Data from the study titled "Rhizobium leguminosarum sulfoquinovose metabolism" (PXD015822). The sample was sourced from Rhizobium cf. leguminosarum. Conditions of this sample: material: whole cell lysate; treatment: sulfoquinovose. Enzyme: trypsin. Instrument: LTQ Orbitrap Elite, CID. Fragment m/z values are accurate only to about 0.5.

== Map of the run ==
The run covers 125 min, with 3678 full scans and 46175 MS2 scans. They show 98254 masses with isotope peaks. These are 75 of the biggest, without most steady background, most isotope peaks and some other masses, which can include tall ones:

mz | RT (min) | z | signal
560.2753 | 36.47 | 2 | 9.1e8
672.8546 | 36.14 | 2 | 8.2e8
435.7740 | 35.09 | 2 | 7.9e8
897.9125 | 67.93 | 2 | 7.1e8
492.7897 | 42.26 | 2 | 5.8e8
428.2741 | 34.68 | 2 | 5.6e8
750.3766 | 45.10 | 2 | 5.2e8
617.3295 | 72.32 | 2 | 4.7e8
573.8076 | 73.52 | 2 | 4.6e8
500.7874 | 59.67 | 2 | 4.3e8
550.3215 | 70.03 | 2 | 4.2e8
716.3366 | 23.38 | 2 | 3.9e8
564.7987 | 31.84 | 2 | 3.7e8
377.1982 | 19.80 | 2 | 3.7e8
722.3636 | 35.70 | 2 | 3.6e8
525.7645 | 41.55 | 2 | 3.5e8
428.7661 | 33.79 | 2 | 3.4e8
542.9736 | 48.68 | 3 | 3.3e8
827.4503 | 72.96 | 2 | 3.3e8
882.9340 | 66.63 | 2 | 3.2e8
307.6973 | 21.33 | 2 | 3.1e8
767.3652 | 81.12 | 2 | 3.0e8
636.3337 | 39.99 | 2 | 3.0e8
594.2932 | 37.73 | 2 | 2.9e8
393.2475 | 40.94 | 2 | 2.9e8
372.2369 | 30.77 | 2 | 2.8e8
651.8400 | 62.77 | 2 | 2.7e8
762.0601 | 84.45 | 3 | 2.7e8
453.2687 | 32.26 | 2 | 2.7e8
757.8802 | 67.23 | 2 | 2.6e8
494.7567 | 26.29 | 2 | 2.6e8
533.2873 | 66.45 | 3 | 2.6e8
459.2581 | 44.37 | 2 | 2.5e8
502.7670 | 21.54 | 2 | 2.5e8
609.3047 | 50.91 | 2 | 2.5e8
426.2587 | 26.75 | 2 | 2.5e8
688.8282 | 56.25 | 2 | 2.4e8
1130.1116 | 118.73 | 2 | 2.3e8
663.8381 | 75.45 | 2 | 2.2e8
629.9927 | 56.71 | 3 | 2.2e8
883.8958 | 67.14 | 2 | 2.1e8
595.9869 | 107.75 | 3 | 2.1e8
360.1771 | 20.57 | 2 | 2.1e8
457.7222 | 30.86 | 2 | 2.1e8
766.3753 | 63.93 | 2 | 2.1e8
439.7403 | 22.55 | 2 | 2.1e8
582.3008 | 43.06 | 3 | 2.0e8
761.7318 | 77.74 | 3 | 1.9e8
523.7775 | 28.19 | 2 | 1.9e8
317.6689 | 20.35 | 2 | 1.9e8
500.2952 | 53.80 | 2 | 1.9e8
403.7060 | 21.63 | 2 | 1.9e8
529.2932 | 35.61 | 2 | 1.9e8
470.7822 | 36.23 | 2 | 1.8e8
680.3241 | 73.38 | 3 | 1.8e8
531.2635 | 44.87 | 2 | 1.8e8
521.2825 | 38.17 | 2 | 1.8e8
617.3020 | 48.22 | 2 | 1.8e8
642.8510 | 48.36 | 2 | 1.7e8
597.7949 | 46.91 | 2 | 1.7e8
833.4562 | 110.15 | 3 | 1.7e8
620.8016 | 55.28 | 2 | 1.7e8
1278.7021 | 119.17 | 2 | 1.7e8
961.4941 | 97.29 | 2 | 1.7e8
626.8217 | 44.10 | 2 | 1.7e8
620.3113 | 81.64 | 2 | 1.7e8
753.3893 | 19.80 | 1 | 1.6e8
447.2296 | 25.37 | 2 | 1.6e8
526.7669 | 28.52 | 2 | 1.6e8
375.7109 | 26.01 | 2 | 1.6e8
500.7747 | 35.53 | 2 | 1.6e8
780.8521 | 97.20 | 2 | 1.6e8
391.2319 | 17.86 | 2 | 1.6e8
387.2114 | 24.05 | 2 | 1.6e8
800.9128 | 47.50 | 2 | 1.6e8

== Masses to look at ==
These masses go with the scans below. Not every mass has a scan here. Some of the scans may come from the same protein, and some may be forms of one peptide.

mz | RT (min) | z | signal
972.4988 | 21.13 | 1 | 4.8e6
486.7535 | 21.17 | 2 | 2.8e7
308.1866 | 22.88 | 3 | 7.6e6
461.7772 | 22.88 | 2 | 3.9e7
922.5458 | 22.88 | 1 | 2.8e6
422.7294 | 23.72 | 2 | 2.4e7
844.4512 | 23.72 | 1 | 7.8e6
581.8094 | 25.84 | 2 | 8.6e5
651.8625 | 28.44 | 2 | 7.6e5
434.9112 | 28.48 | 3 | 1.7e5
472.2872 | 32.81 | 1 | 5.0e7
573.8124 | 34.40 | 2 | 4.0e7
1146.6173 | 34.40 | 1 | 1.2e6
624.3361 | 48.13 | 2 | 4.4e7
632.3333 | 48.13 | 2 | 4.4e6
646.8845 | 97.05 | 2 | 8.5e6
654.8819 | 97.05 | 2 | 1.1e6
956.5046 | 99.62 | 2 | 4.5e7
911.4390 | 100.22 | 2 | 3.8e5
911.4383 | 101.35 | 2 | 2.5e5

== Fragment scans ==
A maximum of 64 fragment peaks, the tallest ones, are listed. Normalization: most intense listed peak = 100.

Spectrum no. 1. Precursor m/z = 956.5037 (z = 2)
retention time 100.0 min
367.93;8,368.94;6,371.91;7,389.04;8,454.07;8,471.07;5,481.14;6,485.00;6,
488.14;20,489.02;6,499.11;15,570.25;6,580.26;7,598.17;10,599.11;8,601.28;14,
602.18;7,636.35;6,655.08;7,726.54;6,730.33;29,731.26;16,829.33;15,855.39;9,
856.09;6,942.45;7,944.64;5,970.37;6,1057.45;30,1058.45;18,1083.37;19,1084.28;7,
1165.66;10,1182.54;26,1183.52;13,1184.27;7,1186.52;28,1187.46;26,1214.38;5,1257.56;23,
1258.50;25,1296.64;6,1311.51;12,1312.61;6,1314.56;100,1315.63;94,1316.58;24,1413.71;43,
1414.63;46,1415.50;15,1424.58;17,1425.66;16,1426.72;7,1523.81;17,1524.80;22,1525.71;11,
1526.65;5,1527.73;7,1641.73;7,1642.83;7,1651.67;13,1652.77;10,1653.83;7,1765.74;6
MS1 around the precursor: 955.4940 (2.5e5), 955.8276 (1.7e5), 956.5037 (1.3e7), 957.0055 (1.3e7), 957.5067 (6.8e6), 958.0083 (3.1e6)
Identified fragments:
  1314.56 y13
  1315.63 y13 isotope
  1414.63 y14 isotope
  1413.71 y14
  1057.45 y10
  730.33 y7
  1186.52 y11
  1182.54 b13
  1187.46 y11 isotope
  1257.56 y12
  488.14 y5
  1083.37 b12
  1058.45 y10 isotope
  1424.58 b15
  1523.81 b16
  731.26 y7 isotope
  1425.66 b15 isotope
  499.11 b6
  829.33 y8
  601.28 y6
  1183.52 b13 isotope
  1651.67 b17
  1311.51 b14
  598.17 b7
  1652.77 b17 isotope
  855.39 b10
  367.93 b5-H2O
  389.04 y4
  1642.83 y16 isotope
  602.18 y6 isotope
  580.26 b7-H2O
  1084.28 b12 isotope
  942.45 y9
  1641.73 y16
  1296.64 y13-H2O
  1765.74 b19
  970.37 b11
  489.02 y5 isotope
  1312.61 b14 isotope
  570.25 a7
  481.14 b6-H2O
Top candidate: AAGADIVGAEDLVEIVQGGK
Conf.: 99%

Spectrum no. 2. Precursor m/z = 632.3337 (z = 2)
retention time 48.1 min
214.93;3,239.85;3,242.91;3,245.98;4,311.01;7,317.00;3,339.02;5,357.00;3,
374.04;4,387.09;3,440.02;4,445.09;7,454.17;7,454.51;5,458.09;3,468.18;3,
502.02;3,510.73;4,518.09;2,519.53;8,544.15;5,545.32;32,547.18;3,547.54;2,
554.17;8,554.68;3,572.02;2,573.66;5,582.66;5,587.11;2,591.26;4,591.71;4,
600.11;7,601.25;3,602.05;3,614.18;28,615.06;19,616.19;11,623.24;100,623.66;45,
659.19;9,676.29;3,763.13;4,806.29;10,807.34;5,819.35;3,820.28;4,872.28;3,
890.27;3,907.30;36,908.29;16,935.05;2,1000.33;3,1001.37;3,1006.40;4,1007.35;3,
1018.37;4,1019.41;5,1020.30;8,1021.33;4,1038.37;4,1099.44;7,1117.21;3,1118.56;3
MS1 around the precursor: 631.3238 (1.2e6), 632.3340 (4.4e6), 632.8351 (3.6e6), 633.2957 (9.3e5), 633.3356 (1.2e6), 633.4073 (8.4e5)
Identified fragments:
  623.24 precursor-H2O++
  907.30 y9
  545.32 y11-H2O++
  908.29 y9 isotope
  806.29 y8
  659.19 y7
  554.17 y11++
  445.09 y5
  1099.44 b12-H2O
  339.02 b4-H2O
  544.15 y6
  582.66 y12++
  807.34 y8 isotope
  374.04 y4
  1018.37 b11
  1006.40 y10
  440.02 b5-H2O
  245.98 y2
  1007.35 y10 isotope
  819.35 b8
  458.09 b5
  872.28 b9-H2O
  317.00 y3
  1000.33 b11-H2O
  587.11 b6-H2O
Top candidate: VGTVTM[+15.9949]DVAGAVK
Conf.: 99%

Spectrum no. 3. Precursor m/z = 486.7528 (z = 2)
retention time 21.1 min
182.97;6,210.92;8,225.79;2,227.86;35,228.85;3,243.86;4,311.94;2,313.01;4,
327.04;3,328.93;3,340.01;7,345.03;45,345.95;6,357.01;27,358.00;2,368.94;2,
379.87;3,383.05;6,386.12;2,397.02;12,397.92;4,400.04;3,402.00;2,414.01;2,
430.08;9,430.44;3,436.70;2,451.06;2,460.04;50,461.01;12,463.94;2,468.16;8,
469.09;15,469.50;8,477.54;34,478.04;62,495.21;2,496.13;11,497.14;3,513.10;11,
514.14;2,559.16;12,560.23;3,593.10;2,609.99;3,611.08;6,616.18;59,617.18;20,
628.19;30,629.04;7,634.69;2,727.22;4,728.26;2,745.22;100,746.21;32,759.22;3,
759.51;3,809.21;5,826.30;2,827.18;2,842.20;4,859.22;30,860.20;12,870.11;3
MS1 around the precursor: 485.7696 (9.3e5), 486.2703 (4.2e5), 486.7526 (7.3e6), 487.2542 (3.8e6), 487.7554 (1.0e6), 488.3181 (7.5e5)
Identified fragments:
  745.22 y7
  616.18 y6
  460.04 y4
  345.03 y3
  227.86 b2
  477.54 precursor-H2O++
  746.21 y7 isotope
  628.19 b6
  859.22 y8
  357.01 b3
  617.18 y6 isotope
  860.20 y8 isotope
  461.01 y4 isotope
  559.16 y5
  397.02 b4-NH3
  496.13 b5-NH3
  513.10 b5
  430.08 y8++
  210.92 b2-NH3
  340.01 b3-NH3
  629.04 b6 isotope
  611.08 b6-NH3
  809.21 b8-NH3
  727.22 y7-H2O
  842.20 y8-NH3
  397.92 b4-NH3 isotope
  560.23 y5 isotope
  497.14 b5-NH3 isotope
  327.04 y3-H2O
  514.14 b5 isotope
  414.01 b4
  826.30 b8
  358.00 b3 isotope
Top candidate: INEGVDPTK
Conf.: 99%

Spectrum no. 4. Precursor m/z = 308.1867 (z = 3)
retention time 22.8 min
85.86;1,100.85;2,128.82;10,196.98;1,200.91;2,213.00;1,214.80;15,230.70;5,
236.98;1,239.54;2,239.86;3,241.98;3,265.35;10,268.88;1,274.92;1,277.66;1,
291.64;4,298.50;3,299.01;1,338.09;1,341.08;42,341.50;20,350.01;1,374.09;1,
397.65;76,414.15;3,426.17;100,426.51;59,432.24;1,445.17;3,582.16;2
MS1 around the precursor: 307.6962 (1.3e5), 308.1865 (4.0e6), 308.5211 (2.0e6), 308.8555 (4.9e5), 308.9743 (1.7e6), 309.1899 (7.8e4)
Identified fragments:
  426.17 y9++
  397.65 y8++
  341.50 y7++
  214.80 y5-NH3++
  128.82 b2
  265.35 y8+++
  230.70 b5-H2O++
  291.64 y6++
  445.17 y5
  241.98 b3
  582.16 y6
  100.85 a2
  239.54 b5++
Top candidate: AGIVHAGIGK
Conf.: 99%

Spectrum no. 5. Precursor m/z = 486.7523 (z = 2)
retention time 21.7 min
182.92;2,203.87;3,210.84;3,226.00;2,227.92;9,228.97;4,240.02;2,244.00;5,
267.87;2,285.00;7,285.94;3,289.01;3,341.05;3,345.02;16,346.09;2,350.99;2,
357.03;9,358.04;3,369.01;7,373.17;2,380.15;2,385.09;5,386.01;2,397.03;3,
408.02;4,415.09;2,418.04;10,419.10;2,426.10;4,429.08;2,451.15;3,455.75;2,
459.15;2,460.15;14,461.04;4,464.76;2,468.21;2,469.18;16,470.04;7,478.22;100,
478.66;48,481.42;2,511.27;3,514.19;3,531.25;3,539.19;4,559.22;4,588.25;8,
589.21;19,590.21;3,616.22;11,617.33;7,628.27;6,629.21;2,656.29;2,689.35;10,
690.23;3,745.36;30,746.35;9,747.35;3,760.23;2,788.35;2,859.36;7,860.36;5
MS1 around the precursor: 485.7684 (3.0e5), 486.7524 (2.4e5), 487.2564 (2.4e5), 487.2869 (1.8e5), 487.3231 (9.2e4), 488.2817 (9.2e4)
Same precursor as scan 3. Shared peaks include scan 3's b3, b6, y3, y4, y5, y6, y7 and y8.
Identified fragments:
  478.66 precursor-NH3++
  745.36 y7
  345.02 y3
  460.15 y4
  616.22 y6
  746.35 y7 isotope
  357.03 b3
  227.92 b2
  859.36 y8
  628.27 b6
  860.36 y8 isotope
  559.22 y5
  461.04 y4 isotope
  397.03 b4-NH3
  358.04 b3 isotope
  629.21 b6 isotope
Top candidate: INEGVDPTK
Conf.: 99%

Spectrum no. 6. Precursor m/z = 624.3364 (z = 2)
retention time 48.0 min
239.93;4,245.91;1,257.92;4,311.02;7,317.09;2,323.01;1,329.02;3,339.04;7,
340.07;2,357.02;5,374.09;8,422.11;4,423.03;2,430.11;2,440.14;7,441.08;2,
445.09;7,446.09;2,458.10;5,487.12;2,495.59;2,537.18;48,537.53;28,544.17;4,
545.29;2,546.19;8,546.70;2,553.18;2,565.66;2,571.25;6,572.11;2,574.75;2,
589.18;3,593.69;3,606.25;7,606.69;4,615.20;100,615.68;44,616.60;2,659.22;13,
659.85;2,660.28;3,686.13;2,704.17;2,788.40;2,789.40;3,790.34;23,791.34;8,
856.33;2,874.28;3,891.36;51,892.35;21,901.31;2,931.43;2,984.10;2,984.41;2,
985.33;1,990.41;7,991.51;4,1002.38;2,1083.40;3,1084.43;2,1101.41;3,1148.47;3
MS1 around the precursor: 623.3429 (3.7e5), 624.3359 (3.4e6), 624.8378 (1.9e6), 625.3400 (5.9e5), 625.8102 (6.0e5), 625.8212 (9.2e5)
Against scan 2, the neutral mass is about 15.99 Da lighter. Recurring here: that scan's b5, y3, y4, y5, y6 and y7. Shifted by that mass, divided by the ion's charge: that scan's b11 to 1002.38, y8 to 790.34, y9 to 891.36, y10 to 990.41, y11++ to 546.19.
Identified fragments:
  615.20 precursor-H2O++
  891.36 y9
  537.18 y11-H2O++
  790.34 y8
  892.35 y9 isotope
  659.22 y7
  546.19 y11++
  374.09 y4
  791.34 y8 isotope
  445.09 y5
  440.14 b5-H2O
  990.41 y10
  339.04 b4-H2O
  571.25 b6-H2O
  458.10 b5
  239.93 b3-H2O
  544.17 y6
  257.92 b3
  991.51 y10 isotope
  1101.41 b12
  329.02 a4
  589.18 b6
  1148.47 y12
  1083.40 b12-H2O
  1002.38 b11
  856.33 b9-H2O
  704.17 b7
  574.75 y12++
  1084.43 b12-H2O isotope
  446.09 y5 isotope
  441.08 b5-H2O isotope
  545.29 y6 isotope
  317.09 y3
  572.11 b6-H2O isotope
Top candidate: VGTVTMDVAGAVK
Conf.: 99%

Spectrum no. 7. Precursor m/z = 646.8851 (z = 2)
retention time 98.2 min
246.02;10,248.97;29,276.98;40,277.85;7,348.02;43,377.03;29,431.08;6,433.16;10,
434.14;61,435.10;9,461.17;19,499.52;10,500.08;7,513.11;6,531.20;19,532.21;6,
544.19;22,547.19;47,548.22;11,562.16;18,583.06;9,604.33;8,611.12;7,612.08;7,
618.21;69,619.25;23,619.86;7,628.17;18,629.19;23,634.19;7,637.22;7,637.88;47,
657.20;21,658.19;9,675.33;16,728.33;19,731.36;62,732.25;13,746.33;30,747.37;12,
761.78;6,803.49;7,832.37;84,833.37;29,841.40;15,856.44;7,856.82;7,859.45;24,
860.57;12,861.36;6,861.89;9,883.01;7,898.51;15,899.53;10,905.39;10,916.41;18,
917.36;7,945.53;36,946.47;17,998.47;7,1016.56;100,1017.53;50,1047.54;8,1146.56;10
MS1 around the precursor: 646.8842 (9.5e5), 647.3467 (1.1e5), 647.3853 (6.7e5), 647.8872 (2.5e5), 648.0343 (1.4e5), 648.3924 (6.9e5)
Identified fragments:
  1016.56 y10
  832.37 y8
  618.21 y6
  731.36 y7
  434.14 y4
  1017.53 y10 isotope
  547.19 y5
  637.88 precursor-H2O++
  348.02 b3
  276.98 b2
  945.53 y9
  746.33 b7
  833.37 y8 isotope
  248.97 a2
  377.03 y3
  859.45 b8
  619.25 y6 isotope
  544.19 b5-H2O
  657.20 b6-H2O
  728.33 b7-H2O
  461.17 b4
  916.41 b9
  562.16 b5
  946.47 y9 isotope
  675.33 b6
  898.51 b9-H2O
  841.40 b8-H2O
  732.25 y7 isotope
  860.57 b8 isotope
  747.37 b7 isotope
  548.22 y5 isotope
  433.16 a4
  246.02 y2
  899.53 b9-H2O isotope
  1146.56 b11
  658.19 b6-H2O isotope
  435.10 y4 isotope
  1047.54 b10
  998.47 y10-H2O
  917.36 b9 isotope
Top candidate: LYALTLAIGMVK
Conf.: 99%

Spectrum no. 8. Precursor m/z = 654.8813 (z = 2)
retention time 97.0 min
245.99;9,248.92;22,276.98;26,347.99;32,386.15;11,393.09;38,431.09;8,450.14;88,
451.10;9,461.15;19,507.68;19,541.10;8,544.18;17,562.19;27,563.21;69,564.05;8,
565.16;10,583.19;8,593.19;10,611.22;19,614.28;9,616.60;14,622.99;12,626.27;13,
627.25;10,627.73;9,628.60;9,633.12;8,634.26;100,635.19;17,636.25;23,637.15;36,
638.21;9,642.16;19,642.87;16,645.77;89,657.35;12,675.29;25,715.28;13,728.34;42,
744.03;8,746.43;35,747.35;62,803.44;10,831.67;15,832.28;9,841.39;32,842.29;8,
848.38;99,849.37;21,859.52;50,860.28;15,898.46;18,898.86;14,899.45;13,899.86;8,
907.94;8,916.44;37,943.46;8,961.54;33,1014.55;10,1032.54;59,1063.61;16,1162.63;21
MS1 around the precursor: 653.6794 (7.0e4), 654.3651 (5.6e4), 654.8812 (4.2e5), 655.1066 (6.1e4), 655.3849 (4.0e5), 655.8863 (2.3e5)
Compared with scan 7, the neutral mass is about 15.99 Da heavier. Shared peaks include scan 7's b3, b4, b5, b6, b7, b8, b9 and y2. Moved by the same mass: that scan's b10 to 1063.61, b11 to 1162.63, y3 to 393.09, y4 to 450.14, y5 to 563.21.
Identified fragments:
  634.26 y6
  848.38 y8
  645.77 precursor-H2O++
  450.14 y4
  563.21 y5
  747.35 y7
  1032.54 y10
  859.52 b8
  728.34 b7-H2O
  393.09 y3
  916.44 b9
  746.43 b7
  961.54 y9
  841.39 b8-H2O
  347.99 b3
  562.19 b5
  276.98 b2
  675.29 b6
  849.37 y8 isotope
  1162.63 b11
  461.15 b4
  898.46 b9-H2O
  635.19 y6 isotope
  544.18 b5-H2O
  1063.61 b10
  657.35 b6-H2O
  1014.55 y10-H2O
  451.10 y4 isotope
  245.99 y2
  564.05 y5 isotope
  842.29 b8-H2O isotope
  943.46 y9-H2O
Top candidate: LYALTLAIGM[+15.9949]VK
Conf.: 99%

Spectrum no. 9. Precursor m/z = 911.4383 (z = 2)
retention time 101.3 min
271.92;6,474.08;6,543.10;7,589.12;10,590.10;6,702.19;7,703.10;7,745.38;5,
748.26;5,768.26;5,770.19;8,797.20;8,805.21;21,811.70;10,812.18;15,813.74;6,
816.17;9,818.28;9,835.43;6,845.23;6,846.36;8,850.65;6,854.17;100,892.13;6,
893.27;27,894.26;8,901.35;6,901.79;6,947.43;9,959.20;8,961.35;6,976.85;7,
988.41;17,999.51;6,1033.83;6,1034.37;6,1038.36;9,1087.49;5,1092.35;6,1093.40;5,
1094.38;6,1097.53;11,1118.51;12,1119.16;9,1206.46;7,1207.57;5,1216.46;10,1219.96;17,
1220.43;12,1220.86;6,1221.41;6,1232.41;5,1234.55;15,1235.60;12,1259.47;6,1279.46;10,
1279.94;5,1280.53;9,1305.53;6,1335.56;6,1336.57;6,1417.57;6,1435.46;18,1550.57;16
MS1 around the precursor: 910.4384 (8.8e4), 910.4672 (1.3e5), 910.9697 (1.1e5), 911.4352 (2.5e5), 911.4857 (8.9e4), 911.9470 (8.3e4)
Identified fragments:
  893.27 a8
  1435.46 b13
  988.41 y9
  1550.57 b14
  1279.46 b11
  1216.46 y11
  589.12 b5-NH3
  816.17 b7-H2O
  770.19 y7
  543.10 y5
  901.35 y8
  1034.37 b9-H2O
  271.92 y2
  1417.57 b13-H2O
  1087.49 y10
Top candidate: FDETIEVSMNLGVDPR
Conf.: 99%

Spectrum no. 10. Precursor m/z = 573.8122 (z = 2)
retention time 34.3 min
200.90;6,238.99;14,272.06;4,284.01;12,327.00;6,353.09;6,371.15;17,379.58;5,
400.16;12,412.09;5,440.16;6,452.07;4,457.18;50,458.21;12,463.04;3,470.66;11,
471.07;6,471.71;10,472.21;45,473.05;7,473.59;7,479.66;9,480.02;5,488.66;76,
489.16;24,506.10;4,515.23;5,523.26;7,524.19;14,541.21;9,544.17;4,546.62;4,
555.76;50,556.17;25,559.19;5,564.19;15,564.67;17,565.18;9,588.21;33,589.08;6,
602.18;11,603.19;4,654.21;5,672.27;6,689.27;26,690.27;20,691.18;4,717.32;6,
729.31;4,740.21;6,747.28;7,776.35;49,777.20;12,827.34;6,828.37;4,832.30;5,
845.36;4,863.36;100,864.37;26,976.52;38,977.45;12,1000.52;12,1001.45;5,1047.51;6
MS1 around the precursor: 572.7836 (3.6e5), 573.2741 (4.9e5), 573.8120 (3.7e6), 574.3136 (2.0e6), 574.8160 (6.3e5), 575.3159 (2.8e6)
Identified fragments:
  863.36 y9
  488.66 y10++
  457.18 y5
  776.35 y8
  976.52 y10
  588.21 y6
  864.37 y9 isotope
  689.27 y7
  564.67 precursor-H2O++
  371.15 b4
  524.19 y11++
  777.20 y8 isotope
  458.21 b5
  400.16 y4
  1000.52 b11
  977.45 y10 isotope
  284.01 b3
  541.21 b6-H2O
  479.66 y10-H2O++
  747.28 b8
  589.08 y6 isotope
  353.09 b4-H2O
  1047.51 y11
  559.19 b6
  1001.45 b11 isotope
  845.36 y9-H2O
  729.31 b8-H2O
Top candidate: VAISSTMGPGVK
Conf.: 99%

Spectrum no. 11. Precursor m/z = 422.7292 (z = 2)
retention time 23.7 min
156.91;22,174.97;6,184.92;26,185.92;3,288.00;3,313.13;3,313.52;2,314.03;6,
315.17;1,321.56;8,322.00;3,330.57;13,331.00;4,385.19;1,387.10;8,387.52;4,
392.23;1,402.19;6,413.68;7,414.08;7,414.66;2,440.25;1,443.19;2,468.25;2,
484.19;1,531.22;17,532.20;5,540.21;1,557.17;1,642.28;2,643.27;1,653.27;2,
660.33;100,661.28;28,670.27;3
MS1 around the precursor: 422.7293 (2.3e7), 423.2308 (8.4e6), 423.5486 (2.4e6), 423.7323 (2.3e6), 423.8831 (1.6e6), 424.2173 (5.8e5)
Identified fragments:
  660.33 y5
  661.28 y5 isotope
  184.92 b2
  156.91 a2 or y1-H2O
  531.22 y4
  330.57 y5++
  321.56 y5-H2O++
  387.10 y6++
  413.68 precursor-H2O++
  402.19 y3
  174.97 y1
  314.03 b3
  532.20 y4 isotope
  670.27 b6
  288.00 y2
Top candidate: ALEENIR
Conf.: 99%

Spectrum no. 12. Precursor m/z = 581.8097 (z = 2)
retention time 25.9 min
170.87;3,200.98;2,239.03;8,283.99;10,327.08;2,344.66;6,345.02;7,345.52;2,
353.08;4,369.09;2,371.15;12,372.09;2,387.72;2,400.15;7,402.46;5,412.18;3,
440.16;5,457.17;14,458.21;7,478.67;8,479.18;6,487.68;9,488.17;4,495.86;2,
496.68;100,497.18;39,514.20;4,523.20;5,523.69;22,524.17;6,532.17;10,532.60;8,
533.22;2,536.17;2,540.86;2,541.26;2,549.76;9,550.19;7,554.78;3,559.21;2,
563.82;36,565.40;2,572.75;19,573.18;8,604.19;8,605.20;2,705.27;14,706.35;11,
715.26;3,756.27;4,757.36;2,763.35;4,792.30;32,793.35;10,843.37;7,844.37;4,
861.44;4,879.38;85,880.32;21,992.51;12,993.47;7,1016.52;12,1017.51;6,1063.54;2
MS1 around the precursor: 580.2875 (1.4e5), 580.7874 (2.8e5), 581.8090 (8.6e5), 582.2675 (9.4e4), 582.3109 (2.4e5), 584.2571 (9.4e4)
Compared with scan 10, this peptide measures about 16.00 Da heavier. Shared peaks include that scan's b3, b4, b5, b6, y4 and y5. Shifted by that mass: scan 10's b8 to 763.35, b11 to 1016.52, y6 to 604.19, y7 to 705.27, y8 to 792.30.
Identified fragments:
  496.68 y10++
  879.38 y9
  792.30 y8
  880.32 y9 isotope
  572.75 precursor-H2O++
  457.17 y5
  705.27 y7
  1016.52 b11
  371.15 b4
  992.51 y10
  793.35 y8 isotope
  283.99 b3
  532.17 y11++
  487.68 y10-H2O++
  604.19 y6
  993.47 y10 isotope
  400.15 y4
  458.21 b5
  1017.51 b11 isotope
  763.35 b8
  1063.54 y11
  559.21 b6
  605.20 y6 isotope
  541.26 b6-H2O
  372.09 b4 isotope
Top candidate: VAISSTM[+15.9949]GPGVK
Conf.: 99%

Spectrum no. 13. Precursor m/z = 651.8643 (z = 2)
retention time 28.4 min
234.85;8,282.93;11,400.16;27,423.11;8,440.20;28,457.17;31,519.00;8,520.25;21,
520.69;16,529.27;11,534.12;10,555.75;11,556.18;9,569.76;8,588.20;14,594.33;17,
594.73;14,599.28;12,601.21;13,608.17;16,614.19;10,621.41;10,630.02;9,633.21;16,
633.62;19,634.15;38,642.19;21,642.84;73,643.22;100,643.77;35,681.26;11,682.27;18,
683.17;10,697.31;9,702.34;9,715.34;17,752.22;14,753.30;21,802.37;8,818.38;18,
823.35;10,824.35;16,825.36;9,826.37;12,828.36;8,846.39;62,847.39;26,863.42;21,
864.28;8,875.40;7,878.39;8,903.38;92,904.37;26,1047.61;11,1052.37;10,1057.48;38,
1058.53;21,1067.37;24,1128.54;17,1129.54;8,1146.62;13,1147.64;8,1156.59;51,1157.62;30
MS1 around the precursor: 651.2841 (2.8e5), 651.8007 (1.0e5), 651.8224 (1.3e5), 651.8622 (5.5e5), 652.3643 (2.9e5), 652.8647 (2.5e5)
Against scan 10, the neutral mass is about 156.10 Da heavier. Shared peaks include scan 10's y4, y5, y6, y9 and y11. Moved by the same mass: that scan's b3 to 440.20 (b4 here), b5 to 614.19 (b6 here), b6 to 715.34 (b7 here), b8 to 903.38 (b9 here), b11 to 1156.59 (b12 here).
Identified fragments:
  643.22 precursor-H2O++
  903.38 b9
  846.39 b8
  1156.59 b12
  1057.48 b11
  457.17 y5
  1157.62 b12 isotope
  440.20 b4
  400.16 y4
  904.37 b9 isotope
  847.39 b8 isotope
  863.42 y9
  1058.53 b11 isotope
  818.38 a8
  1128.54 y12-H2O or a12
  715.34 b7
  588.20 y6
  1146.62 y12
  1047.61 y11
  614.19 b6
  697.31 b7-H2O
  864.28 y9 isotope
  1147.64 y12 isotope
  569.76 b12-H2O++
  828.36 b8-H2O
  875.40 a9
Top candidate: RVAISSTMGPGVK
Conf.: 99%

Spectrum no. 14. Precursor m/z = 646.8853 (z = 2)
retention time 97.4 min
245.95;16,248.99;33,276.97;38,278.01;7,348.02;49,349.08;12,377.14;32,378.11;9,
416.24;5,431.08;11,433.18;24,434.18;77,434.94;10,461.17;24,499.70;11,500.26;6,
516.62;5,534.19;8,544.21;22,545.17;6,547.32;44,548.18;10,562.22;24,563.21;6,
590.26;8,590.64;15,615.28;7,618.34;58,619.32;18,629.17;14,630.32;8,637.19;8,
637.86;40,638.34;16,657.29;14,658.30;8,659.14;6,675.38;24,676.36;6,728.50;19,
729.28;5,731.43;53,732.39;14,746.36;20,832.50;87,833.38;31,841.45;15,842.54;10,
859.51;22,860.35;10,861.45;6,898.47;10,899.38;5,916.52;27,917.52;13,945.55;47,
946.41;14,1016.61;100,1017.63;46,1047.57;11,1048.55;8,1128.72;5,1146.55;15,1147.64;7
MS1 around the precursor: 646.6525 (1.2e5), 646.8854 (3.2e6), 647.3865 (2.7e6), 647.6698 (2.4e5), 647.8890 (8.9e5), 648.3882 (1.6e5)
The same precursor as scan 7. Shared peaks include scan 7's y3, y4, y5, y6, y7, y8, y9 and y10.
Identified fragments:
  1016.61 y10
  832.50 y8
  434.18 y4
  618.34 y6
  731.43 y7
  348.02 b3
  945.55 y9
  1017.63 y10 isotope
  547.32 y5
  637.86 precursor-H2O++
  276.97 b2
  248.99 a2
  377.14 y3
  833.38 y8 isotope
  916.52 b9
  562.22 b5
  461.17 b4
  433.18 a4
  675.38 b6
  859.51 b8
  544.21 b5-H2O
  746.36 b7
  619.32 y6 isotope
  1146.55 b11
  841.45 b8-H2O
  732.39 y7 isotope
  946.41 y9 isotope
  657.29 b6-H2O
  917.52 b9 isotope
  1047.57 b10
  898.47 b9-H2O
  860.35 b8 isotope
  548.18 y5 isotope
  842.54 b8-H2O isotope
  378.11 y3 isotope
  590.26 y11++
  1048.55 b10 isotope
  534.19 a5
  1147.64 b11 isotope
  545.17 b5-H2O isotope
  563.21 b5 isotope
  676.36 b6 isotope
  416.24 y4-H2O
  899.38 b9-H2O isotope
  1128.72 b11-H2O
Top candidate: LYALTLAIGMVK
Conf.: 99%

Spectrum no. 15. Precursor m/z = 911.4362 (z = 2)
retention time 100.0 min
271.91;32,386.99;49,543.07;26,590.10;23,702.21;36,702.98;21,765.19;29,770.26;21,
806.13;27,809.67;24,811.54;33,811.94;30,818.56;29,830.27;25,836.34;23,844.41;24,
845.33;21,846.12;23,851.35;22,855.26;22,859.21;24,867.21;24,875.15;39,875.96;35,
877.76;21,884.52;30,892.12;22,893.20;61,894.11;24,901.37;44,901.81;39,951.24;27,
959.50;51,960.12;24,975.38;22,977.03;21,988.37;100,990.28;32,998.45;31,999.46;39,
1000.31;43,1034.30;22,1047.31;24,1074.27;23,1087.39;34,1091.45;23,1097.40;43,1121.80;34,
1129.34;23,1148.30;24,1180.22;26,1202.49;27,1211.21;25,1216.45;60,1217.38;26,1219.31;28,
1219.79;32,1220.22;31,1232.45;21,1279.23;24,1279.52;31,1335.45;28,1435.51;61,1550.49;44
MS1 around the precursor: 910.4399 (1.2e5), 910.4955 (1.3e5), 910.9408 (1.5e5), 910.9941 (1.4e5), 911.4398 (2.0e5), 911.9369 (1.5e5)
Same precursor as scan 9. Shared peaks include scan 9's b14, y2, y5, y7, y8, y9, y10 and y11.
Identified fragments:
  988.37 y9
  1435.51 b13
  1216.45 y11
  386.99 y3
  901.37 y8
  1550.49 b14
  1087.39 y10
  271.91 y2
  1279.52 b11
  806.13 a7
  543.07 y5
  1217.38 y11 isotope
  1148.30 b10-H2O
  1034.30 b9-H2O
  770.26 y7
Top candidate: FDETIEVSMNLGVDPR
Conf.: 99%

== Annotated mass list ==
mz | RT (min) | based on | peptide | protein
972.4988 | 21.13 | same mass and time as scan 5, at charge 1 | INEGVDPTK | rplA
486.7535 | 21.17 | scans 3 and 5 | INEGVDPTK | rplA
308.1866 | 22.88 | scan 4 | AGIVHAGIGK | rplA
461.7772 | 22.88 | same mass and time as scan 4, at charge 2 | AGIVHAGIGK | rplA
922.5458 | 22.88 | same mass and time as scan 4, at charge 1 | AGIVHAGIGK | rplA
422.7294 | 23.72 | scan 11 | ALEENIR | rplA
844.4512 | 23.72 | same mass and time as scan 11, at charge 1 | ALEENIR | rplA
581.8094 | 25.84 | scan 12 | VAISSTM[+15.9949]GPGVK | rplA
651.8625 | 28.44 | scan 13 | RVAISSTMGPGVK | rplA
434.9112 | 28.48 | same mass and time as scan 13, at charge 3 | RVAISSTMGPGVK | rplA
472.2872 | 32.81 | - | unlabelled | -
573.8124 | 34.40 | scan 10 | VAISSTMGPGVK | rplA
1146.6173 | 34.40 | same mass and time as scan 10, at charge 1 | VAISSTMGPGVK | rplA
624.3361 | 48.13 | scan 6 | VGTVTMDVAGAVK | rplA
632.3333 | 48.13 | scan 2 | VGTVTM[+15.9949]DVAGAVK | rplA
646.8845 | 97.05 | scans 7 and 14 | LYALTLAIGMVK | a variant or close relative of rplA
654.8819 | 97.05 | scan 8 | LYALTLAIGM[+15.9949]VK | a variant or close relative of rplA
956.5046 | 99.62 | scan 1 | AAGADIVGAEDLVEIVQGGK | rplA
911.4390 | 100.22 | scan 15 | FDETIEVSMNLGVDPR | rplA
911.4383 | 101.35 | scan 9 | FDETIEVSMNLGVDPR | rplA

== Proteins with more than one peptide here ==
- Scans 1, 2, 3, 4, 5, 6, 7, 8, 9, 10, 11, 12, 13, 14 and 15: 9 peptides of Large ribosomal subunit protein uL1 (rplA, B5ZYS4, Rhizobium leguminosarum) or of its close relatives.